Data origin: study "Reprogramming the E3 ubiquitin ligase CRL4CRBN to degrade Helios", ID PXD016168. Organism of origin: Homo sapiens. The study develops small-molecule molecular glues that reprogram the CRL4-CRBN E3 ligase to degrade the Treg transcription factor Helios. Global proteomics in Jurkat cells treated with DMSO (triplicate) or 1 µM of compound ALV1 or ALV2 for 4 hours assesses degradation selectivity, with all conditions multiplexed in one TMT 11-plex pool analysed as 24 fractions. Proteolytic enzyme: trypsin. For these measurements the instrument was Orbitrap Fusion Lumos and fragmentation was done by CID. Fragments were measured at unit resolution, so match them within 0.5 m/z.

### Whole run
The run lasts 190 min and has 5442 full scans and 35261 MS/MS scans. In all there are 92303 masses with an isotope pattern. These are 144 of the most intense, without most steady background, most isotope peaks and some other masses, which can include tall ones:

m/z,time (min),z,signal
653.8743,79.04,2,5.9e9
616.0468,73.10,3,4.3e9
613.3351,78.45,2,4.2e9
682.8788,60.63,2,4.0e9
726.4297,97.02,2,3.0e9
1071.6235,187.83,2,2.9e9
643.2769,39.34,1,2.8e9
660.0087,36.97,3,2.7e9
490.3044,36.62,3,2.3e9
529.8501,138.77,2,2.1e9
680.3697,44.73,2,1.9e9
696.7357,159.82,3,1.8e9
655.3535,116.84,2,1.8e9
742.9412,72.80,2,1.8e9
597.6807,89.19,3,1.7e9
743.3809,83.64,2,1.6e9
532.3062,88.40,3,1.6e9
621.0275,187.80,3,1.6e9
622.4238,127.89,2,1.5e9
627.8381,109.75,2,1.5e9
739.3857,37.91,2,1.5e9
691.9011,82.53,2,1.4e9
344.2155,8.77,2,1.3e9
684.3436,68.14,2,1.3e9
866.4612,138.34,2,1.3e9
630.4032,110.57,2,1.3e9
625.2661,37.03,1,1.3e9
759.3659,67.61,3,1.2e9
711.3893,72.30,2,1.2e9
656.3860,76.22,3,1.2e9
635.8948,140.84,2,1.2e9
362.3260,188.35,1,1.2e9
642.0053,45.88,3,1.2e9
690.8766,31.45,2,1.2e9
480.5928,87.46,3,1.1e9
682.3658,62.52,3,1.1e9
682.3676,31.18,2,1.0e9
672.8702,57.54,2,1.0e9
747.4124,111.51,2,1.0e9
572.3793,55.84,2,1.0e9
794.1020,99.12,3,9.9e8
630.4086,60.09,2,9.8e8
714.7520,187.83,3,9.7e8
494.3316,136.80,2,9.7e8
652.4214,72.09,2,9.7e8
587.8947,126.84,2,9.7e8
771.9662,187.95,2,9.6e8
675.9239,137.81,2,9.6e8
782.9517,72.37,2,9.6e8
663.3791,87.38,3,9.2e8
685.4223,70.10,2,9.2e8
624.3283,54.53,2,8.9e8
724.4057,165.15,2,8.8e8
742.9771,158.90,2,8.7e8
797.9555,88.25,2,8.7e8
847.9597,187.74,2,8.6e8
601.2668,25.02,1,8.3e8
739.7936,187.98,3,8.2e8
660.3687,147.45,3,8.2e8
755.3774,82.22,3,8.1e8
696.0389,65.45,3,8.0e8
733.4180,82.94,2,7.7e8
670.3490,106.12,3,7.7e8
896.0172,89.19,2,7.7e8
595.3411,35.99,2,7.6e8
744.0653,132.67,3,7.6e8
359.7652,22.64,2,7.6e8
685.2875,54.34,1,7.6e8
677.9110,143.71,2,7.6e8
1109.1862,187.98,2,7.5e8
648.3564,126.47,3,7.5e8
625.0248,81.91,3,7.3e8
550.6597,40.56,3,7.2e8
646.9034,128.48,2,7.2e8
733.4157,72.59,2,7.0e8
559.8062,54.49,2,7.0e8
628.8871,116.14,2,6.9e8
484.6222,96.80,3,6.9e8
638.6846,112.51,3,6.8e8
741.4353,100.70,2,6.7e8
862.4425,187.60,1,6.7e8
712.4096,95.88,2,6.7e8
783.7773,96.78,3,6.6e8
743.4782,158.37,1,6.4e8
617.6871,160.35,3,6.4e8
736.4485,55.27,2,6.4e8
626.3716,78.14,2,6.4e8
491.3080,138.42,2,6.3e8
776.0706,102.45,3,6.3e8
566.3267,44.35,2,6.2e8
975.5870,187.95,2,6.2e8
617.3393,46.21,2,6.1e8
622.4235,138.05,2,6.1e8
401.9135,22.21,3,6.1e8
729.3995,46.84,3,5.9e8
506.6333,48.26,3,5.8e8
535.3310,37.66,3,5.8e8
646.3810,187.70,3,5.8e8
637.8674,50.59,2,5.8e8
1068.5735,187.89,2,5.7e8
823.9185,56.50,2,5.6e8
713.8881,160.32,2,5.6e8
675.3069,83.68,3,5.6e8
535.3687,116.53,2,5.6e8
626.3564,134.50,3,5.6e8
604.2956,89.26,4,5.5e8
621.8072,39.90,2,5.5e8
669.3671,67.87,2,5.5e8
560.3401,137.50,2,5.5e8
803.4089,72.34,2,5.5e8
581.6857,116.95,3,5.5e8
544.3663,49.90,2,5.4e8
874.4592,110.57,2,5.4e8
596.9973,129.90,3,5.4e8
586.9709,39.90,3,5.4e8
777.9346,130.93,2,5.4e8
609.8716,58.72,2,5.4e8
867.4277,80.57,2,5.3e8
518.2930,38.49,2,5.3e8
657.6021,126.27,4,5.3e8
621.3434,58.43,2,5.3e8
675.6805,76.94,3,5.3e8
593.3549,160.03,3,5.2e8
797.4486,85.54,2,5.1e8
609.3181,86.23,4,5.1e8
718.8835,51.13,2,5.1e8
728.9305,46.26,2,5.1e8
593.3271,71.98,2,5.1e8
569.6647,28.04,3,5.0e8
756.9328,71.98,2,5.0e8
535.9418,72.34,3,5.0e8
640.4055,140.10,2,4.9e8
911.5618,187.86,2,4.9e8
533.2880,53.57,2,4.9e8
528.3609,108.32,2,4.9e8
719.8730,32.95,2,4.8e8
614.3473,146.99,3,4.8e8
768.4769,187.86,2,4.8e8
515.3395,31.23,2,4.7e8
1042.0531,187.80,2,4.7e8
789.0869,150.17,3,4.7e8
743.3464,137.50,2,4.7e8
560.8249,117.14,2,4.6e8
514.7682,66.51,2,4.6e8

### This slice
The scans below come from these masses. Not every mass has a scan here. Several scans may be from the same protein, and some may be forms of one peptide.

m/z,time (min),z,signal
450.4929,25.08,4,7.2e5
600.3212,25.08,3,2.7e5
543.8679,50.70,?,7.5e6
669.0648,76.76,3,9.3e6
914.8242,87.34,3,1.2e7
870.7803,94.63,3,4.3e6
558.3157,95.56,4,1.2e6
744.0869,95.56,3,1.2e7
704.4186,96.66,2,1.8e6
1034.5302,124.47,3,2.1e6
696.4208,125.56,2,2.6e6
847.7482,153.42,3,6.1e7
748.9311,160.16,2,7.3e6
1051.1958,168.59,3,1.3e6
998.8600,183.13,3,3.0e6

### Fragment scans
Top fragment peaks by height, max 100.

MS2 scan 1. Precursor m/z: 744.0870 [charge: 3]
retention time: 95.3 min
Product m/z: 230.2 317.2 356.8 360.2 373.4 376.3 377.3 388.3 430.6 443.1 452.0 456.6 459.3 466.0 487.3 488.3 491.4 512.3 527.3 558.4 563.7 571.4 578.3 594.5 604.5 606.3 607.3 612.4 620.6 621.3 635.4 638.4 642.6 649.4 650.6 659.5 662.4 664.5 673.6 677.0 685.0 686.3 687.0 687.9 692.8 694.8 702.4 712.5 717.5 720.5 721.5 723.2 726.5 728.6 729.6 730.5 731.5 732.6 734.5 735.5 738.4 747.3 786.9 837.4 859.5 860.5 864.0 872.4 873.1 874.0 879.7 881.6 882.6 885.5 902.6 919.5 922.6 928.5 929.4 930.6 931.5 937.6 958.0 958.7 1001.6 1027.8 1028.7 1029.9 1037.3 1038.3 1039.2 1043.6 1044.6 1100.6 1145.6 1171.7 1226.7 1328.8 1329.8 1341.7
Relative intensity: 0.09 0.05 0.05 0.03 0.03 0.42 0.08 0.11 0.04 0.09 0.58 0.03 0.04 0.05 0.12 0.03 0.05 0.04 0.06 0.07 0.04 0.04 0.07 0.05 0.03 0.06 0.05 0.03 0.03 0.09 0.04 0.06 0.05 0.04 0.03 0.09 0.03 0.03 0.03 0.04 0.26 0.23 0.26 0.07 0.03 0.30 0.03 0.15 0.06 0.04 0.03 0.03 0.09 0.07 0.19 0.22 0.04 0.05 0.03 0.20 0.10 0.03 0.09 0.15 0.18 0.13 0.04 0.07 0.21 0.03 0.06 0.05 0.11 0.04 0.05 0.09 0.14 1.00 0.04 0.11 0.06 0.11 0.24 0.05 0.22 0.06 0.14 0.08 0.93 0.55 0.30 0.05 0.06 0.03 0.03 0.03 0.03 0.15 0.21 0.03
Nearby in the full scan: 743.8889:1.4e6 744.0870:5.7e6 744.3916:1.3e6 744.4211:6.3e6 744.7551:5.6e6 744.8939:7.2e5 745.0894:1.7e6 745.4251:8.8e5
Fragment matches:
376.3 y1 +K[TMT6plex]
491.4 y2 +D
578.3 y3 +S
649.4 y4 +A
452.0 y6^2 +RP
594.5 y9^2 +GLD
686.3 y11^2 +AL
837.4 y14^2 +TAE
958.0 y17^2 +AVA
317.2 b1 +[TMT6plex]-S
388.3 b2 +A
487.3 b3 +V
558.4 b4 +A
659.5 b5 +T
730.5 b6 +A
859.5 b7 +E
930.6 b8 +A
1043.6 b9 +L
1100.6 b10 +G
1328.8 b12 +LD
885.5 y6-NH3
712.5 b6-H2O
459.3 a3
738.4 precursor-H2O^3
377.3 y1 isotope
488.3 b3 isotope
731.5 b6 isotope
931.5 b8 isotope
Ranked matches:
#1 [TMT6plex]-SAVATAEALGLDRPASDK[TMT6plex]	near certain
Protein: BCL-6 corepressor (BCOR, Q6W2J9)

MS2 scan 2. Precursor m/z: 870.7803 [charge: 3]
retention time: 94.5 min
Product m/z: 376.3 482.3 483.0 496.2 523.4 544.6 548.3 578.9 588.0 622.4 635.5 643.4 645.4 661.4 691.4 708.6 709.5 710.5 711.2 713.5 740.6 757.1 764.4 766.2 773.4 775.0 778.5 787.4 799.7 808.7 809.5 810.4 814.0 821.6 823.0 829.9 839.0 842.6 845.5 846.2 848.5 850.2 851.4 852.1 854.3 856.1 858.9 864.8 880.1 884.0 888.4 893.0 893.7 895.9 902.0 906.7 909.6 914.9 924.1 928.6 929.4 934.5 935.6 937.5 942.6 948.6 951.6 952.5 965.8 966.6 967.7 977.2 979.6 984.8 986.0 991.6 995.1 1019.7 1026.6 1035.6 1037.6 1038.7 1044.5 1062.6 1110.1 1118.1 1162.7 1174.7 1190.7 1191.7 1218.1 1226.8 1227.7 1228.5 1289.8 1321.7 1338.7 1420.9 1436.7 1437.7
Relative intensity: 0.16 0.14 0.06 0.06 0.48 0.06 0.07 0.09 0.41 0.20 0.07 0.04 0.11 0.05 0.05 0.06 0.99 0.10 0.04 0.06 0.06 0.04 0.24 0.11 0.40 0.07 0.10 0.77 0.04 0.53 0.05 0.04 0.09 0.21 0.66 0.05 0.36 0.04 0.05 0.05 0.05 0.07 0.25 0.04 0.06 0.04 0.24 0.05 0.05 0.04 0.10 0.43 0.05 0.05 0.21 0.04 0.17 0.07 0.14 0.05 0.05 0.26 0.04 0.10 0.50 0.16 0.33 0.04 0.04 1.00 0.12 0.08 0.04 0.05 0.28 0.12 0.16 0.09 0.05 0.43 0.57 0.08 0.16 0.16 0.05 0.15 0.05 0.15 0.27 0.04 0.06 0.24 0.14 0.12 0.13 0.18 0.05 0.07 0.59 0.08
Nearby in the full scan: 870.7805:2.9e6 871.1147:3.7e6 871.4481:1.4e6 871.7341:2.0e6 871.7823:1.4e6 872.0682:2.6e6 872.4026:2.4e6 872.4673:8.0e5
Fragment matches:
376.3 y1 +K[TMT6plex]
523.4 y2 +F
622.4 y3 +V
709.5 y4 +S
808.7 y5 +V
909.6 y6 +T
966.6 y7 +G
1037.6 y8 +A
1174.7 y9 +H
588.0 y9^2
1289.8 y10 +D
645.4 y10^2
1420.9 y11 +M
775.0 y12^2 +Q
839.0 y14^2 +GA
924.1 y16^2 +GL
548.3 b4
764.4 b6 +SE
821.6 b7 +G
934.5 b8 +L
991.6 b9 +G
1062.6 b10 +A
1190.7 b11 +Q
1321.7 b12 +M
661.4 b12^2
1436.7 b13 +D
787.4 b14^2 +H
823.0 b15^2 +A
851.4 b16^2 +G
902.0 b17^2 +T
951.6 b18^2 +V
995.1 b19^2 +S
1118.1 b21^2 +VF
948.6 y7-H2O
1019.7 y8-H2O
766.2 y12-H2O^2
778.5 b14-H2O^2
814.0 b15-H2O^2
893.0 b17-H2O^2
942.6 b18-H2O^2
986.0 b19-H2O^2
1035.6 b20-H2O^2
1044.5 b20^2 or b10-H2O
710.5 y4 isotope
809.5 y5 isotope
935.6 b8 isotope
967.7 y7 isotope
1038.7 y8 isotope
1191.7 b11 isotope
1437.7 b13 isotope
Ranked matches:
#1 [TMT6plex]-GSSSSEGLGAQMDHAGTVSVFK[TMT6plex]	near certain
Protein: Uncharacterized protein C19orf47 (C19orf47, Q8N9M1)

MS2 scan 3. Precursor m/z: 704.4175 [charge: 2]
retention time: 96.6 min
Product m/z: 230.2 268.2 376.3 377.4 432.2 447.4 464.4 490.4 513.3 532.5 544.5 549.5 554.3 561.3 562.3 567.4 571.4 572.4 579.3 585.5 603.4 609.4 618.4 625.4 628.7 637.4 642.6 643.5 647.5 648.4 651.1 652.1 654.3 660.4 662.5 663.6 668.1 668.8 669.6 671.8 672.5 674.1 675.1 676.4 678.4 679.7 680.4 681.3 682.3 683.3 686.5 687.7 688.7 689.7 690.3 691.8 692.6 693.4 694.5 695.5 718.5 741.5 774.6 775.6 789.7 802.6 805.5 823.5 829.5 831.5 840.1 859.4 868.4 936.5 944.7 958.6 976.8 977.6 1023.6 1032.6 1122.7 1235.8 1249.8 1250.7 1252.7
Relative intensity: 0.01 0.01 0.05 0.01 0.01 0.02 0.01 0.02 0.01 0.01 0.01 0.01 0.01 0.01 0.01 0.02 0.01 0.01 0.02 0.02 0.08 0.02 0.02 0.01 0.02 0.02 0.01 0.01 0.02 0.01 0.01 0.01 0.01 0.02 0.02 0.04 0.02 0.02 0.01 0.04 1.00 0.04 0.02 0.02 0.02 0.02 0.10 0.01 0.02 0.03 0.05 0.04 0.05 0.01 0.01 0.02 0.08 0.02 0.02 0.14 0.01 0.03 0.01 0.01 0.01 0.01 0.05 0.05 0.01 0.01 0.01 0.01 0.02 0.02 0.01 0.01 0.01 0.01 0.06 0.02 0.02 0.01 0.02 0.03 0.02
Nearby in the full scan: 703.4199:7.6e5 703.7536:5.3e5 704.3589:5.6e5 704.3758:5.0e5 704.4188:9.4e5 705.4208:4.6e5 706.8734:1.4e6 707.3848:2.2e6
Fragment matches:
376.3 y1 +K[TMT6plex]
603.4 y3 +LN
805.5 b5
672.5 b4-H2O
695.5 precursor-H2O^2
377.4 y1 isotope
Ranked matches:
#1 [TMT6plex]-SM[Oxidation]LLDLNK[TMT6plex]	near certain
Protein: Uncharacterized protein C19orf47 (C19orf47, Q8N9M1)

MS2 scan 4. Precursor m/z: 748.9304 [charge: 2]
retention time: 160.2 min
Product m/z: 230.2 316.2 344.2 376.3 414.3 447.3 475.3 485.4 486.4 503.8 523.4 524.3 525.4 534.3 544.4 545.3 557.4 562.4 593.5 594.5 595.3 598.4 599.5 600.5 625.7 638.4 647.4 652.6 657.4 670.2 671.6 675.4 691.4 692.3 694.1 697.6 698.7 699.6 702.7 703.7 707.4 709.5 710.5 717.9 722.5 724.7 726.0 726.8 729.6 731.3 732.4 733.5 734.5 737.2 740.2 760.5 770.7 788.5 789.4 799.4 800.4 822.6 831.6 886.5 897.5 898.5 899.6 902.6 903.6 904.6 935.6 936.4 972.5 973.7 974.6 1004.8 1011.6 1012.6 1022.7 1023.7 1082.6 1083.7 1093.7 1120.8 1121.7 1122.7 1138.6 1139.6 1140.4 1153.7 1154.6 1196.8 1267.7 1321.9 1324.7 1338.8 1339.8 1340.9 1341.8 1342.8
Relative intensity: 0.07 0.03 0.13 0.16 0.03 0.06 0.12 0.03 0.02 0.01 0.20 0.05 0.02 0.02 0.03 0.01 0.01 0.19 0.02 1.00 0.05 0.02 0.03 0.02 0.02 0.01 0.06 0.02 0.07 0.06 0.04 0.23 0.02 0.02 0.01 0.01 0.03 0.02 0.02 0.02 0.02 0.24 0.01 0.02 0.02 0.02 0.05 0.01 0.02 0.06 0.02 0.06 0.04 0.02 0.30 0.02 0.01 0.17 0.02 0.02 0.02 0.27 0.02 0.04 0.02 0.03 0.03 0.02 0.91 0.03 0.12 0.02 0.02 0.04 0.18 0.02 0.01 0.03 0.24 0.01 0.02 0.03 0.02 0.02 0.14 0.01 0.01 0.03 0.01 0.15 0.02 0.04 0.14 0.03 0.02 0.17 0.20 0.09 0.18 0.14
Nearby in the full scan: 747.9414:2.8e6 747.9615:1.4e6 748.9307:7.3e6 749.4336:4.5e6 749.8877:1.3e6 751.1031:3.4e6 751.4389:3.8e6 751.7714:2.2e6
Fragment matches:
376.3 y1 +K[TMT6plex]
523.4 y2 +F
594.5 y3 +A
709.5 y4 +D
822.6 y5 +I
935.6 y6 +I
1022.7 y7 +S
1153.7 y8 +M
344.2 b1 +[TMT6plex]-N
475.3 b2 +M
562.4 b3 +S
675.4 b4 +I
788.5 b5 +I
903.6 b6 +D
974.6 b7 +A
1121.7 b8 +F
691.4 y4-H2O
544.4 b3-H2O
657.4 b4-H2O
886.5 b6-NH3
316.2 a1
447.3 a2
534.3 a3
647.4 a4
760.5 a5
1093.7 a8
740.2 precursor-H2O^2
524.3 y2 isotope
595.3 y3 isotope
710.5 y4 isotope
789.4 b5 isotope
904.6 b6 isotope
1023.7 y7 isotope
1122.7 b8 isotope
1154.6 y8 isotope
Ranked matches:
#1 [TMT6plex]-NMSIIDAFK[TMT6plex]	near certain
Protein: Double-strand break repair protein MRE11 (MRE11, P49959)

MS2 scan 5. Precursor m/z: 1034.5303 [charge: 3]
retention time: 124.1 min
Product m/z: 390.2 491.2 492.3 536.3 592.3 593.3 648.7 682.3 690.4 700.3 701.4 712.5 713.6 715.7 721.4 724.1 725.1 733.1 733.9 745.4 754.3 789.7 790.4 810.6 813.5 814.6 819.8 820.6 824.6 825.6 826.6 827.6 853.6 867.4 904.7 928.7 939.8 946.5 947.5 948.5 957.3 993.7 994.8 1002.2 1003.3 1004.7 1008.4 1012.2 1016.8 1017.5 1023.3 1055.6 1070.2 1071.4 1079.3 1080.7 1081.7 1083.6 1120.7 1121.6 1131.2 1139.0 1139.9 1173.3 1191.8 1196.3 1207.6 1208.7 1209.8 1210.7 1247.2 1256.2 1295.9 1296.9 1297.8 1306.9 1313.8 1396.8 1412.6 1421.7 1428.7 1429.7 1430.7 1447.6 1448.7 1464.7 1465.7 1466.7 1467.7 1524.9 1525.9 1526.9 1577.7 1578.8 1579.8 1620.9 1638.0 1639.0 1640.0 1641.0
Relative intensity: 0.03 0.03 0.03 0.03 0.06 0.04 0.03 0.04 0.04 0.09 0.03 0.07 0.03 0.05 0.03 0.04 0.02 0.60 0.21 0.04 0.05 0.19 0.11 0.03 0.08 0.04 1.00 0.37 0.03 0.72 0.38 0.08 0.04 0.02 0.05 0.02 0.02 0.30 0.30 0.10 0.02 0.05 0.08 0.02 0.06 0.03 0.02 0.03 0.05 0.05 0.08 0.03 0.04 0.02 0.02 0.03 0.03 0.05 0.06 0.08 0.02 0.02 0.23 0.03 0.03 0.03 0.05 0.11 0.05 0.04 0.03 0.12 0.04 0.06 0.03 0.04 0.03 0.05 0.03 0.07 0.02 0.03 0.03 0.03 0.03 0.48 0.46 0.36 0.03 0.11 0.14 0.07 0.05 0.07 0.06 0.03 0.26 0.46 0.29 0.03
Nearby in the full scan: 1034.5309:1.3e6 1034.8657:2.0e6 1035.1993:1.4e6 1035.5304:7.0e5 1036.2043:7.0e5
Fragment matches:
390.2 y3 +QSR
491.2 y4 +T
592.3 y5 +T
721.4 y6 +E
946.5 y8 +PQ
1120.7 y10 +SS
1207.6 y11 +S
733.1 y13^2 +PC[Carbamidomethyl]
1577.7 y14 +L
789.7 y14^2
853.6 y15^2 +Q
712.5 b4
825.6 b5 +L
993.7 b7 +PA
1080.7 b8 +S
1208.7 b9 +Q
1295.9 b10 +S
1396.8 b11 +T
1524.9 b12 +Q
1638.0 b13 +L
819.8 b13^2
713.6 b4 isotope
826.6 b5 isotope
1081.7 b8 isotope
1209.8 b9 isotope
1578.8 y14 isotope
Ranked matches:
#1 [TMT6plex]-LQQLLPASQSTQLPC[Carbamidomethyl]SSSPQETTQSR	near certain
Protein: BCL-6 corepressor (BCOR, Q6W2J9)

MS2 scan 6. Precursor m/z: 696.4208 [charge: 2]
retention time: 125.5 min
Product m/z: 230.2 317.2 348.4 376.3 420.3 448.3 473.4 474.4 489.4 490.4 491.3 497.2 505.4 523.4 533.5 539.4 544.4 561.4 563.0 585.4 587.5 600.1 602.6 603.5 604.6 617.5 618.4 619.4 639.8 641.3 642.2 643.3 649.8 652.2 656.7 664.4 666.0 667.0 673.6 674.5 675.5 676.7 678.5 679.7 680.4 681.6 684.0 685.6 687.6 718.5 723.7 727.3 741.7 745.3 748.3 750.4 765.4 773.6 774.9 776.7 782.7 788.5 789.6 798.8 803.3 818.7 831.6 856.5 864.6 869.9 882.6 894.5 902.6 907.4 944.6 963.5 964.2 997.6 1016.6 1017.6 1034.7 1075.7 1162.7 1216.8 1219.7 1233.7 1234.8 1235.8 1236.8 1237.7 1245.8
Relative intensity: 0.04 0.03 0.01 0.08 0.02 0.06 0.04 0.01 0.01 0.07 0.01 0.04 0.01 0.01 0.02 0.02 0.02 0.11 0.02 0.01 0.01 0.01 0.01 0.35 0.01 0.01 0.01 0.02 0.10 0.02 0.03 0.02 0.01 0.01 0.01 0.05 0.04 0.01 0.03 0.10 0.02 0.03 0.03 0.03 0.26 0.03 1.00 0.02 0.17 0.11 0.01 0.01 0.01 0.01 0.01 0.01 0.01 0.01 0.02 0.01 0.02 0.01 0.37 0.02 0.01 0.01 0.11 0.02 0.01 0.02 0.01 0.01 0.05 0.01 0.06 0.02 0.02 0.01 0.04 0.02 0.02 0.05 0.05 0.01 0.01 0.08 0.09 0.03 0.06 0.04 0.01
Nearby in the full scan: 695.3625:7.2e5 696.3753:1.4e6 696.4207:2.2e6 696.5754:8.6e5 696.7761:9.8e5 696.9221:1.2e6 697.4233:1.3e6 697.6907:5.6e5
Relative to scan 3, this peptide measures about 15.99 Da lighter. The peaks in common include scan 3's y1 and y3. Shifted by that mass: scan 3's b5 to 789.6.
Fragment matches:
376.3 y1 +K[TMT6plex]
490.4 y2 +N
603.5 y3 +L
718.5 y4 +D
831.6 y5 +L
944.6 y6 +L
1075.7 y7 +M
317.2 b1 +[TMT6plex]-S
448.3 b2 +M
561.4 b3 +L
674.5 b4 +L
789.6 b5 +D
902.6 b6 +L
1016.6 b7 +N
473.4 y2-NH3
533.5 a3
687.6 precursor-H2O^2
474.4 y2-NH3 isotope
491.3 y2 isotope
604.6 y3 isotope
675.5 b4 isotope
1017.6 b7 isotope
Ranked matches:
#1 [TMT6plex]-SMLLDLNK[TMT6plex]	near certain
Protein: Uncharacterized protein C19orf47 (C19orf47, Q8N9M1)

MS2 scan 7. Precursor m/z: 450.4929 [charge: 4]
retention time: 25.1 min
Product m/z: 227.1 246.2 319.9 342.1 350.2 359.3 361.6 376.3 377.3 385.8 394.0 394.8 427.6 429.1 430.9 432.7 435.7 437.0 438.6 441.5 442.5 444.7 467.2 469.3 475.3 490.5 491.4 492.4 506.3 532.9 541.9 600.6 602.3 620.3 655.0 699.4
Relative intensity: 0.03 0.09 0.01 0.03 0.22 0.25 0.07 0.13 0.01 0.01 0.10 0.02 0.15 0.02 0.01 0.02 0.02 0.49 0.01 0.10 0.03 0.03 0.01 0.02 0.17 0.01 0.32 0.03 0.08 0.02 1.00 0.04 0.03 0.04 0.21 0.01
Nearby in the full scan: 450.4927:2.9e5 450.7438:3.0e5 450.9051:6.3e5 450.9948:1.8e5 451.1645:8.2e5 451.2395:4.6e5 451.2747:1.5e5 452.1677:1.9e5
Fragment matches:
376.3 y1 +K[TMT6plex]
491.4 y2 +D
246.2 y2^2
441.5 b5^2
541.9 b7^2 +EA
655.0 b9^2 +PE
437.0 b9^3
475.3 b10^3 +D
602.3 y3-H2O
359.3 y1-NH3 or y4^2
506.3 b6^2 or b2-NH3
377.3 y1 isotope
492.4 y2 isotope
Ranked matches:
#1 [TMT6plex]-HRDPFEAPEDK[TMT6plex]	near certain
Protein: BCL-6 corepressor (BCOR, Q6W2J9)

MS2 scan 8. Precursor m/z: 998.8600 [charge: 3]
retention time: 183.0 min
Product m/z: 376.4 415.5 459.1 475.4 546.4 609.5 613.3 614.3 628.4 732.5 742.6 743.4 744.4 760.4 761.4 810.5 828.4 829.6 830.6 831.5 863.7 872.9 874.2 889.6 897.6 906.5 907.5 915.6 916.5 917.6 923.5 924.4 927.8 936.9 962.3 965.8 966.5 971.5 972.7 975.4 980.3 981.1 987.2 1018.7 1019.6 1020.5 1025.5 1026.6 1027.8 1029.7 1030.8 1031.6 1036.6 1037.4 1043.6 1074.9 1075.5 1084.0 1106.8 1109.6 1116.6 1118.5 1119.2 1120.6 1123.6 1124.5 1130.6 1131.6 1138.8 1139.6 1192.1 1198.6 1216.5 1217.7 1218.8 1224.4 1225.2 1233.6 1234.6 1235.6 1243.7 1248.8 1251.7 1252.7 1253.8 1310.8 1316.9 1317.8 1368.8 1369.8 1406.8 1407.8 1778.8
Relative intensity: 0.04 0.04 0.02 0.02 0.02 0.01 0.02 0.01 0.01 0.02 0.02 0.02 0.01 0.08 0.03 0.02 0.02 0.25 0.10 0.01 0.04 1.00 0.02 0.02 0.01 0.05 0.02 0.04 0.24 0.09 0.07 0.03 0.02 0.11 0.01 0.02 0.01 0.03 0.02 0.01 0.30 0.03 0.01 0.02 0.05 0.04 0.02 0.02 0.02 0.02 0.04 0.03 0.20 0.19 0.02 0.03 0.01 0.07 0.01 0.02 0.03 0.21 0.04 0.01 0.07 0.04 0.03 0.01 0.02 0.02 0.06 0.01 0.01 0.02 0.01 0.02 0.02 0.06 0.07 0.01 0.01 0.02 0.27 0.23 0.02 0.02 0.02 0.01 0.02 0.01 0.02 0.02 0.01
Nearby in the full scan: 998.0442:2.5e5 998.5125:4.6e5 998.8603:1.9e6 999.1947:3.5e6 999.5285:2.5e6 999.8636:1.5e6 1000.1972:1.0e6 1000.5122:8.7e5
Fragment matches:
376.4 y1 +K[TMT6plex]
475.4 y2 +V
546.4 y3 +A
732.5 y5 +GE
829.6 y6 +P
415.5 y6^2
916.5 y7 +S
1029.7 y8 +L
1116.6 y9 +S
872.9 y16^2
936.9 y17^2 +Q
980.3 y18^2 +S
1118.5 y20^2 +YI
613.3 b5
760.4 b6 +F
923.5 b7 +Y
1036.6 b8 +I
1123.6 b9 +S
1251.7 b10 +Q
863.7 y16-H2O^2
906.5 b7-NH3
1019.6 b8-NH3
1233.6 b10-H2O
1234.6 b10-NH3
614.3 b5 isotope
761.4 b6 isotope
830.6 y6 isotope
907.5 b7-NH3 isotope
917.6 y7 isotope
924.4 b7 isotope
1124.5 b9 isotope
1235.6 b10-NH3 isotope
1252.7 b10 isotope
Ranked matches:
#1 NEQQLFYISQPGSSVVTSLSPGEAVK[TMT6plex]	near certain
Protein: Double-strand break repair protein MRE11 (MRE11, P49959)

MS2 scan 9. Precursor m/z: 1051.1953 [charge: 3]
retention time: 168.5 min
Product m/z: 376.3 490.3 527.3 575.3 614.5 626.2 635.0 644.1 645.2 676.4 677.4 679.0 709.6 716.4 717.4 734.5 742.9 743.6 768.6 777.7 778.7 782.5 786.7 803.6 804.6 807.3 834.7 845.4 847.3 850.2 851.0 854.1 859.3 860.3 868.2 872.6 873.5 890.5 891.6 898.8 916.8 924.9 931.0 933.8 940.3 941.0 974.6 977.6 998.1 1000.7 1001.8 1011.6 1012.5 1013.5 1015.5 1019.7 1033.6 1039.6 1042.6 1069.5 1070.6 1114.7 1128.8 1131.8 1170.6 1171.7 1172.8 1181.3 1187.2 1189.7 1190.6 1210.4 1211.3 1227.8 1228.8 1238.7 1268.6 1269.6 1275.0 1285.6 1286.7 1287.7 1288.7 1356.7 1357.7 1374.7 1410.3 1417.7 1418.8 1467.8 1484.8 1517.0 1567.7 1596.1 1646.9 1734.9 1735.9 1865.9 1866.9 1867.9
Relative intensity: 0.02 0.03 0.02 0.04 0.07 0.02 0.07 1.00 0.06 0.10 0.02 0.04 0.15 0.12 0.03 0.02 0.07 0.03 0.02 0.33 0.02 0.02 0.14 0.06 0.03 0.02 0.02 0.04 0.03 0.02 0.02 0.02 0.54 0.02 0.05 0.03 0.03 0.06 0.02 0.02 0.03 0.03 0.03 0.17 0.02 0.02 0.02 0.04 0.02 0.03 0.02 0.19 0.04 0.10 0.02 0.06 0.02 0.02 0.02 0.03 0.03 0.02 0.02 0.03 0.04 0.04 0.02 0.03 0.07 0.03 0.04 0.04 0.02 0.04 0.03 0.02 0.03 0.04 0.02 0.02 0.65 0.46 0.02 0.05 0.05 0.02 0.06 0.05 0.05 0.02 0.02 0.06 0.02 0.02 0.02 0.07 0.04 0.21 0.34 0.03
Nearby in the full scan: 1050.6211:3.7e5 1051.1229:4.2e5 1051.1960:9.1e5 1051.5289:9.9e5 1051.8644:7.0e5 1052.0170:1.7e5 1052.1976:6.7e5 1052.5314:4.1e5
Fragment matches:
376.3 y1 +K[TMT6plex]
490.3 y2 +N
716.4 y4 +PE
803.6 y5 +S
890.5 y6 +S
977.6 y7 +S
1189.7 y9 +PD
1286.7 y10 +P
644.1 y10^2
1417.7 y11 +M
709.6 y11^2
1019.7 y16^2
575.3 b3 +[TMT6plex]-TLM
676.4 b4 +T
1000.7 b7 +PVQ
1114.7 b8 +N
1227.8 b9 +L
1356.7 b10 +E
1484.8 b11 +Q
786.7 b12^2 +S
1734.9 b13 +Y
1865.9 b14 +M
933.8 b14^2
873.5 y6-NH3
1171.7 y9-H2O
1268.6 y10-H2O
1269.6 y10-NH3
777.7 b12-H2O^2
859.3 b13-H2O^2
677.4 b4 isotope
717.4 y4 isotope
804.6 y5 isotope
891.6 y6 isotope
1001.8 b7 isotope
1172.8 y9-H2O isotope
1228.8 b9 isotope
1287.7 y10 isotope
1357.7 b10 isotope
1418.8 y11 isotope
1735.9 b13 isotope
Ranked matches:
#1 [TMT6plex]-TLMTPVQNLEQSYMPPDSSSPENK[TMT6plex]	near certain
Protein: Interleukin-1 receptor-associated kinase 4 (IRAK4, Q9NWZ3)

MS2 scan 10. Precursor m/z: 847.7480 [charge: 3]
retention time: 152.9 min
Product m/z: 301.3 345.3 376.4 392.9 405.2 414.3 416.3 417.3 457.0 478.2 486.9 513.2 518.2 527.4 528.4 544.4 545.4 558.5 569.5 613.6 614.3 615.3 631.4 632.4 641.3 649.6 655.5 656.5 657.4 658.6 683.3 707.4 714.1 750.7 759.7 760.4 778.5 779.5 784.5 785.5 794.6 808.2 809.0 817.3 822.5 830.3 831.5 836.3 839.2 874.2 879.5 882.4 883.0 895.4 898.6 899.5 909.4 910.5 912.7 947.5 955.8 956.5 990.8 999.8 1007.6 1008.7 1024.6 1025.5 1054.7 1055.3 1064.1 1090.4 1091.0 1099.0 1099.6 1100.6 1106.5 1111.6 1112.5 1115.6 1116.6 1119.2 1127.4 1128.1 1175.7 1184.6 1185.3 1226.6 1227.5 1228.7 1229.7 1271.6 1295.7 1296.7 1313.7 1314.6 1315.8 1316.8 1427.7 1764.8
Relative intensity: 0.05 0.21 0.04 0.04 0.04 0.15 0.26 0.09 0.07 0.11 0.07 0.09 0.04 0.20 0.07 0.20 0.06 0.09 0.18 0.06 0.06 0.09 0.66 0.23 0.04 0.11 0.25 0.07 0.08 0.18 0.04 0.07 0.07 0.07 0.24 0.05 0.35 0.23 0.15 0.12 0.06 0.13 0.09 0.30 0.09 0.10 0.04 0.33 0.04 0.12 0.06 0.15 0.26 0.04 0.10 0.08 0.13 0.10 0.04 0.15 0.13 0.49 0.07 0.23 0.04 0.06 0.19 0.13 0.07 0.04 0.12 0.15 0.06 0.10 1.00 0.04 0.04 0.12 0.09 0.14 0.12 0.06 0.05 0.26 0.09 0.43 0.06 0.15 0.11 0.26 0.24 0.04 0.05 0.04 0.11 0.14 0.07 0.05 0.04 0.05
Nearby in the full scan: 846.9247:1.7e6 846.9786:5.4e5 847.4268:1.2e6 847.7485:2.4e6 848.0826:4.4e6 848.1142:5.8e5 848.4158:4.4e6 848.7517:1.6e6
Fragment matches:
345.3 y3 +GLR
416.3 y4 +A
544.4 y5 +Q
631.4 y6 +S
778.5 y7 +F
909.4 y8 +M
1024.6 y9 +D
1111.6 y10 +S
1226.6 y11 +D
1313.7 y12 +S
657.4 y12^2
714.1 y13^2 +L
822.5 y15^2 +GC[Carbamidomethyl]
879.5 y16^2 +N
301.3 b1 +[TMT6plex]-A
414.3 b2 +I
527.4 b3 +L
655.5 b4 +Q
784.5 b5 +E
898.6 b6 +N
1115.6 b8 +GC[Carbamidomethyl]
1228.7 b9 +L
1315.8 b10 +S
658.6 b10^2
759.7 b12^2 +DS
817.3 b13^2 +D
882.4 b14^2 +M
1099.0 b18^2
1184.6 b20^2 +GL
760.4 y7-H2O
1007.6 y9-NH3
1295.7 y12-H2O
649.6 b10-H2O^2
1054.7 b17-H2O^2
417.3 y4 isotope
528.4 b3 isotope
545.4 y5 isotope
632.4 y6 isotope
656.5 b4 isotope
779.5 y7 isotope
1025.5 y9 isotope
1112.5 y10 isotope
1116.6 b8 isotope
1227.5 y11 isotope
1229.7 b9 isotope
1296.7 y12-H2O isotope
1316.8 b10 isotope
Ranked matches:
#1 [TMT6plex]-AILQENGC[Carbamidomethyl]LSDSDMFSQAGLR	near certain
Protein: Leucine-rich PPR motif-containing protein, mitochondrial (LRPPRC, P42704)

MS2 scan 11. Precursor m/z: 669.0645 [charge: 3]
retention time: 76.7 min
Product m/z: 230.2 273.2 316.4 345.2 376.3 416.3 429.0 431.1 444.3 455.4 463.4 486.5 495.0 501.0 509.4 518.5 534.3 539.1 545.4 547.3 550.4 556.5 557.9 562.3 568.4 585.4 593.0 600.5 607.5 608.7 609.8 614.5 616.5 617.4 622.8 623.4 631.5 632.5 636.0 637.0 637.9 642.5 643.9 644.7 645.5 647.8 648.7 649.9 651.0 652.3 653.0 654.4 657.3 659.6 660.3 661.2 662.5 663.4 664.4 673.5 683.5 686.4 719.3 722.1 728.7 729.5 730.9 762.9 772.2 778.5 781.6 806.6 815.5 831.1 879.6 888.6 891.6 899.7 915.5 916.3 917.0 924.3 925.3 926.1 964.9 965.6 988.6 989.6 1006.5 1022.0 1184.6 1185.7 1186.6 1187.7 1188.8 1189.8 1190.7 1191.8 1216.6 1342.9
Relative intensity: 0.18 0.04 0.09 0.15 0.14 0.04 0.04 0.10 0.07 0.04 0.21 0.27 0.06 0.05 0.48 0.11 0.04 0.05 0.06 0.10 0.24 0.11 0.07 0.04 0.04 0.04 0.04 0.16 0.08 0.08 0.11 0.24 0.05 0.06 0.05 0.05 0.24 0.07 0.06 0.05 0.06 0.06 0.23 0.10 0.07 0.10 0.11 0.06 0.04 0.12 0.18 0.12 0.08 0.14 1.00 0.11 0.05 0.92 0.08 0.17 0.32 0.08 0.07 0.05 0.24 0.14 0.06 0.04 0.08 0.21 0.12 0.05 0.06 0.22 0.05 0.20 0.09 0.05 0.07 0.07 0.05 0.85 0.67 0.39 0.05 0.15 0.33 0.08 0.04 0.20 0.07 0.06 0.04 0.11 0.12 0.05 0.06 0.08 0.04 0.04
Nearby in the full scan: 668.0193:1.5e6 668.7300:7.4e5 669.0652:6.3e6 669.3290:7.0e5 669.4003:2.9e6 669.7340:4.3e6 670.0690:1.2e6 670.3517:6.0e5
Fragment matches:
376.3 y1 +K[TMT6plex]
463.4 y2 +S
550.4 y3 +S
778.5 y5 +DL
891.6 y6 +L
988.6 y7 +P
495.0 y7^2
673.5 y8^2 +K[TMT6plex]
730.9 y9^2 +D
781.6 y10^2 +T
831.1 y11^2 +V
345.2 b1 +[TMT6plex]-D
444.3 b2 +V
545.4 b3 +T
660.3 b4 +D
509.4 b5^2 +K[TMT6plex]
557.9 b6^2 +P
614.5 b7^2 +L
1342.9 b8 +D
728.7 b9^2 +L
772.2 b10^2 +S
815.5 b11^2 +S
642.5 b4-H2O
416.3 a2
661.2 b4 isotope
Ranked matches:
#1 [TMT6plex]-DVTDK[TMT6plex]PLDLSSK[TMT6plex]	near certain
Protein: BCL-6 corepressor (BCOR, Q6W2J9)

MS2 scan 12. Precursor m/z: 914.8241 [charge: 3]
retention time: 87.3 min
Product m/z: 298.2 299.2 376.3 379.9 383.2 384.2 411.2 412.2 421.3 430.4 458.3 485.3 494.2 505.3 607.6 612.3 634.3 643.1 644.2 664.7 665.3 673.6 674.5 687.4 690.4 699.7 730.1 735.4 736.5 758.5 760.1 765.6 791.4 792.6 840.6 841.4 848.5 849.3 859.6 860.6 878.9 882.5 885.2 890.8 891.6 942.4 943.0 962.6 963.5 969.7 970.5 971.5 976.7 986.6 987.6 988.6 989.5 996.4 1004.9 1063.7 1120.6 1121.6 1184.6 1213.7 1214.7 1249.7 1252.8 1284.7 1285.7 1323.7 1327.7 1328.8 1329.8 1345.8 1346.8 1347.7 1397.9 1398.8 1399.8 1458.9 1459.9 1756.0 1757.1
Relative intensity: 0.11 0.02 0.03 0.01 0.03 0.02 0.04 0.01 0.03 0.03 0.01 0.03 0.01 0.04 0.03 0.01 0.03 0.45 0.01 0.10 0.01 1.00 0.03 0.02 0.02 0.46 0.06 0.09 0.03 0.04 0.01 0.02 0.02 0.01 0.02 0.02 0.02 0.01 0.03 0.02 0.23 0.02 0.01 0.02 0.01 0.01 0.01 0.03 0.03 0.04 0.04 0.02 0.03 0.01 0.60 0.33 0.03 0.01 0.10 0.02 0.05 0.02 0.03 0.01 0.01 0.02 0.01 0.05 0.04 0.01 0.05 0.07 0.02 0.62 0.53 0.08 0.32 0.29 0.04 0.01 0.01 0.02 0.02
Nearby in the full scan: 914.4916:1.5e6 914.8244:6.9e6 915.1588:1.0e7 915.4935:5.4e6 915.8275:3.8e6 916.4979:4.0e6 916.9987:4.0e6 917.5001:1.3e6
Fragment matches:
376.3 y1 +K[TMT6plex]
505.3 y2 +E
735.4 y4 +TE
848.5 y5 +I
962.6 y6 +N
1120.6 y8 +GT
1345.8 y10 +PQ
673.6 y10^2
1458.9 y11 +I
730.1 y11^2
765.6 y12^2 +A
1756.0 y14 +PE
878.9 y14^2
758.5 b5
859.6 b6 +T
987.6 b7 +Q
1284.7 b10 +PEA
643.1 b10^2
1397.9 b11 +I
699.7 b11^2
1004.9 b17^2
1327.7 y10-H2O
1328.8 y10-NH3
664.7 y10-H2O^2
690.4 b11-H2O^2
736.5 y4 isotope
849.3 y5 isotope
988.6 b7 isotope
1121.6 y8 isotope
1285.7 b10 isotope
1329.8 y10-NH3 isotope
1346.8 y10 isotope
1398.8 b11 isotope
1459.9 y11 isotope
1757.1 y14 isotope
Ranked matches:
#1 [TMT6plex]-EVTQATQPEAIPQGTNITEEK[TMT6plex]	near certain
Protein: BCL-6 corepressor (BCOR, Q6W2J9)

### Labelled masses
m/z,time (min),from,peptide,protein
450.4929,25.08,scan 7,[TMT6plex]-HRDPFEAPEDK[TMT6plex],BCOR
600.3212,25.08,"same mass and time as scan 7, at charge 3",[TMT6plex]-HRDPFEAPEDK[TMT6plex],BCOR
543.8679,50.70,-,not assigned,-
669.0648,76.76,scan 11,[TMT6plex]-DVTDK[TMT6plex]PLDLSSK[TMT6plex],BCOR
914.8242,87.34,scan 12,[TMT6plex]-EVTQATQPEAIPQGTNITEEK[TMT6plex],BCOR
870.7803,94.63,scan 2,[TMT6plex]-GSSSSEGLGAQMDHAGTVSVFK[TMT6plex],C19orf47
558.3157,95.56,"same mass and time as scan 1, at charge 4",[TMT6plex]-SAVATAEALGLDRPASDK[TMT6plex],BCOR
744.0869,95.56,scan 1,[TMT6plex]-SAVATAEALGLDRPASDK[TMT6plex],BCOR
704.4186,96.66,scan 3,[TMT6plex]-SM[Oxidation]LLDLNK[TMT6plex],C19orf47
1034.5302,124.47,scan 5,[TMT6plex]-LQQLLPASQSTQLPC[Carbamidomethyl]SSSPQETTQSR,BCOR
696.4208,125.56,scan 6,[TMT6plex]-SMLLDLNK[TMT6plex],C19orf47
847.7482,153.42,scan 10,[TMT6plex]-AILQENGC[Carbamidomethyl]LSDSDMFSQAGLR,LRPPRC
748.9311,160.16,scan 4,[TMT6plex]-NMSIIDAFK[TMT6plex],MRE11
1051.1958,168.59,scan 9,[TMT6plex]-TLMTPVQNLEQSYMPPDSSSPENK[TMT6plex],IRAK4
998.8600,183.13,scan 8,NEQQLFYISQPGSSVVTSLSPGEAVK[TMT6plex],MRE11

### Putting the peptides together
- Scans 1, 5, 7, 11 and 12: 5 peptides of BCL-6 corepressor (BCOR, Q6W2J9). These scans cover residues 158-175, 435-446, 1088-1098, 1236-1256 and 1422-1447 of its 1755 residues.
- Scans 2, 3 and 6: 2 peptides of Uncharacterized protein C19orf47 (C19orf47, Q8N9M1). These scans cover residues 77-84 and 394-415 of its 422 residues.
- Scans 4 and 8: 2 peptides of Double-strand break repair protein MRE11 (MRE11, P49959). These scans cover residues 256-281 and 617-625 of its 708 residues.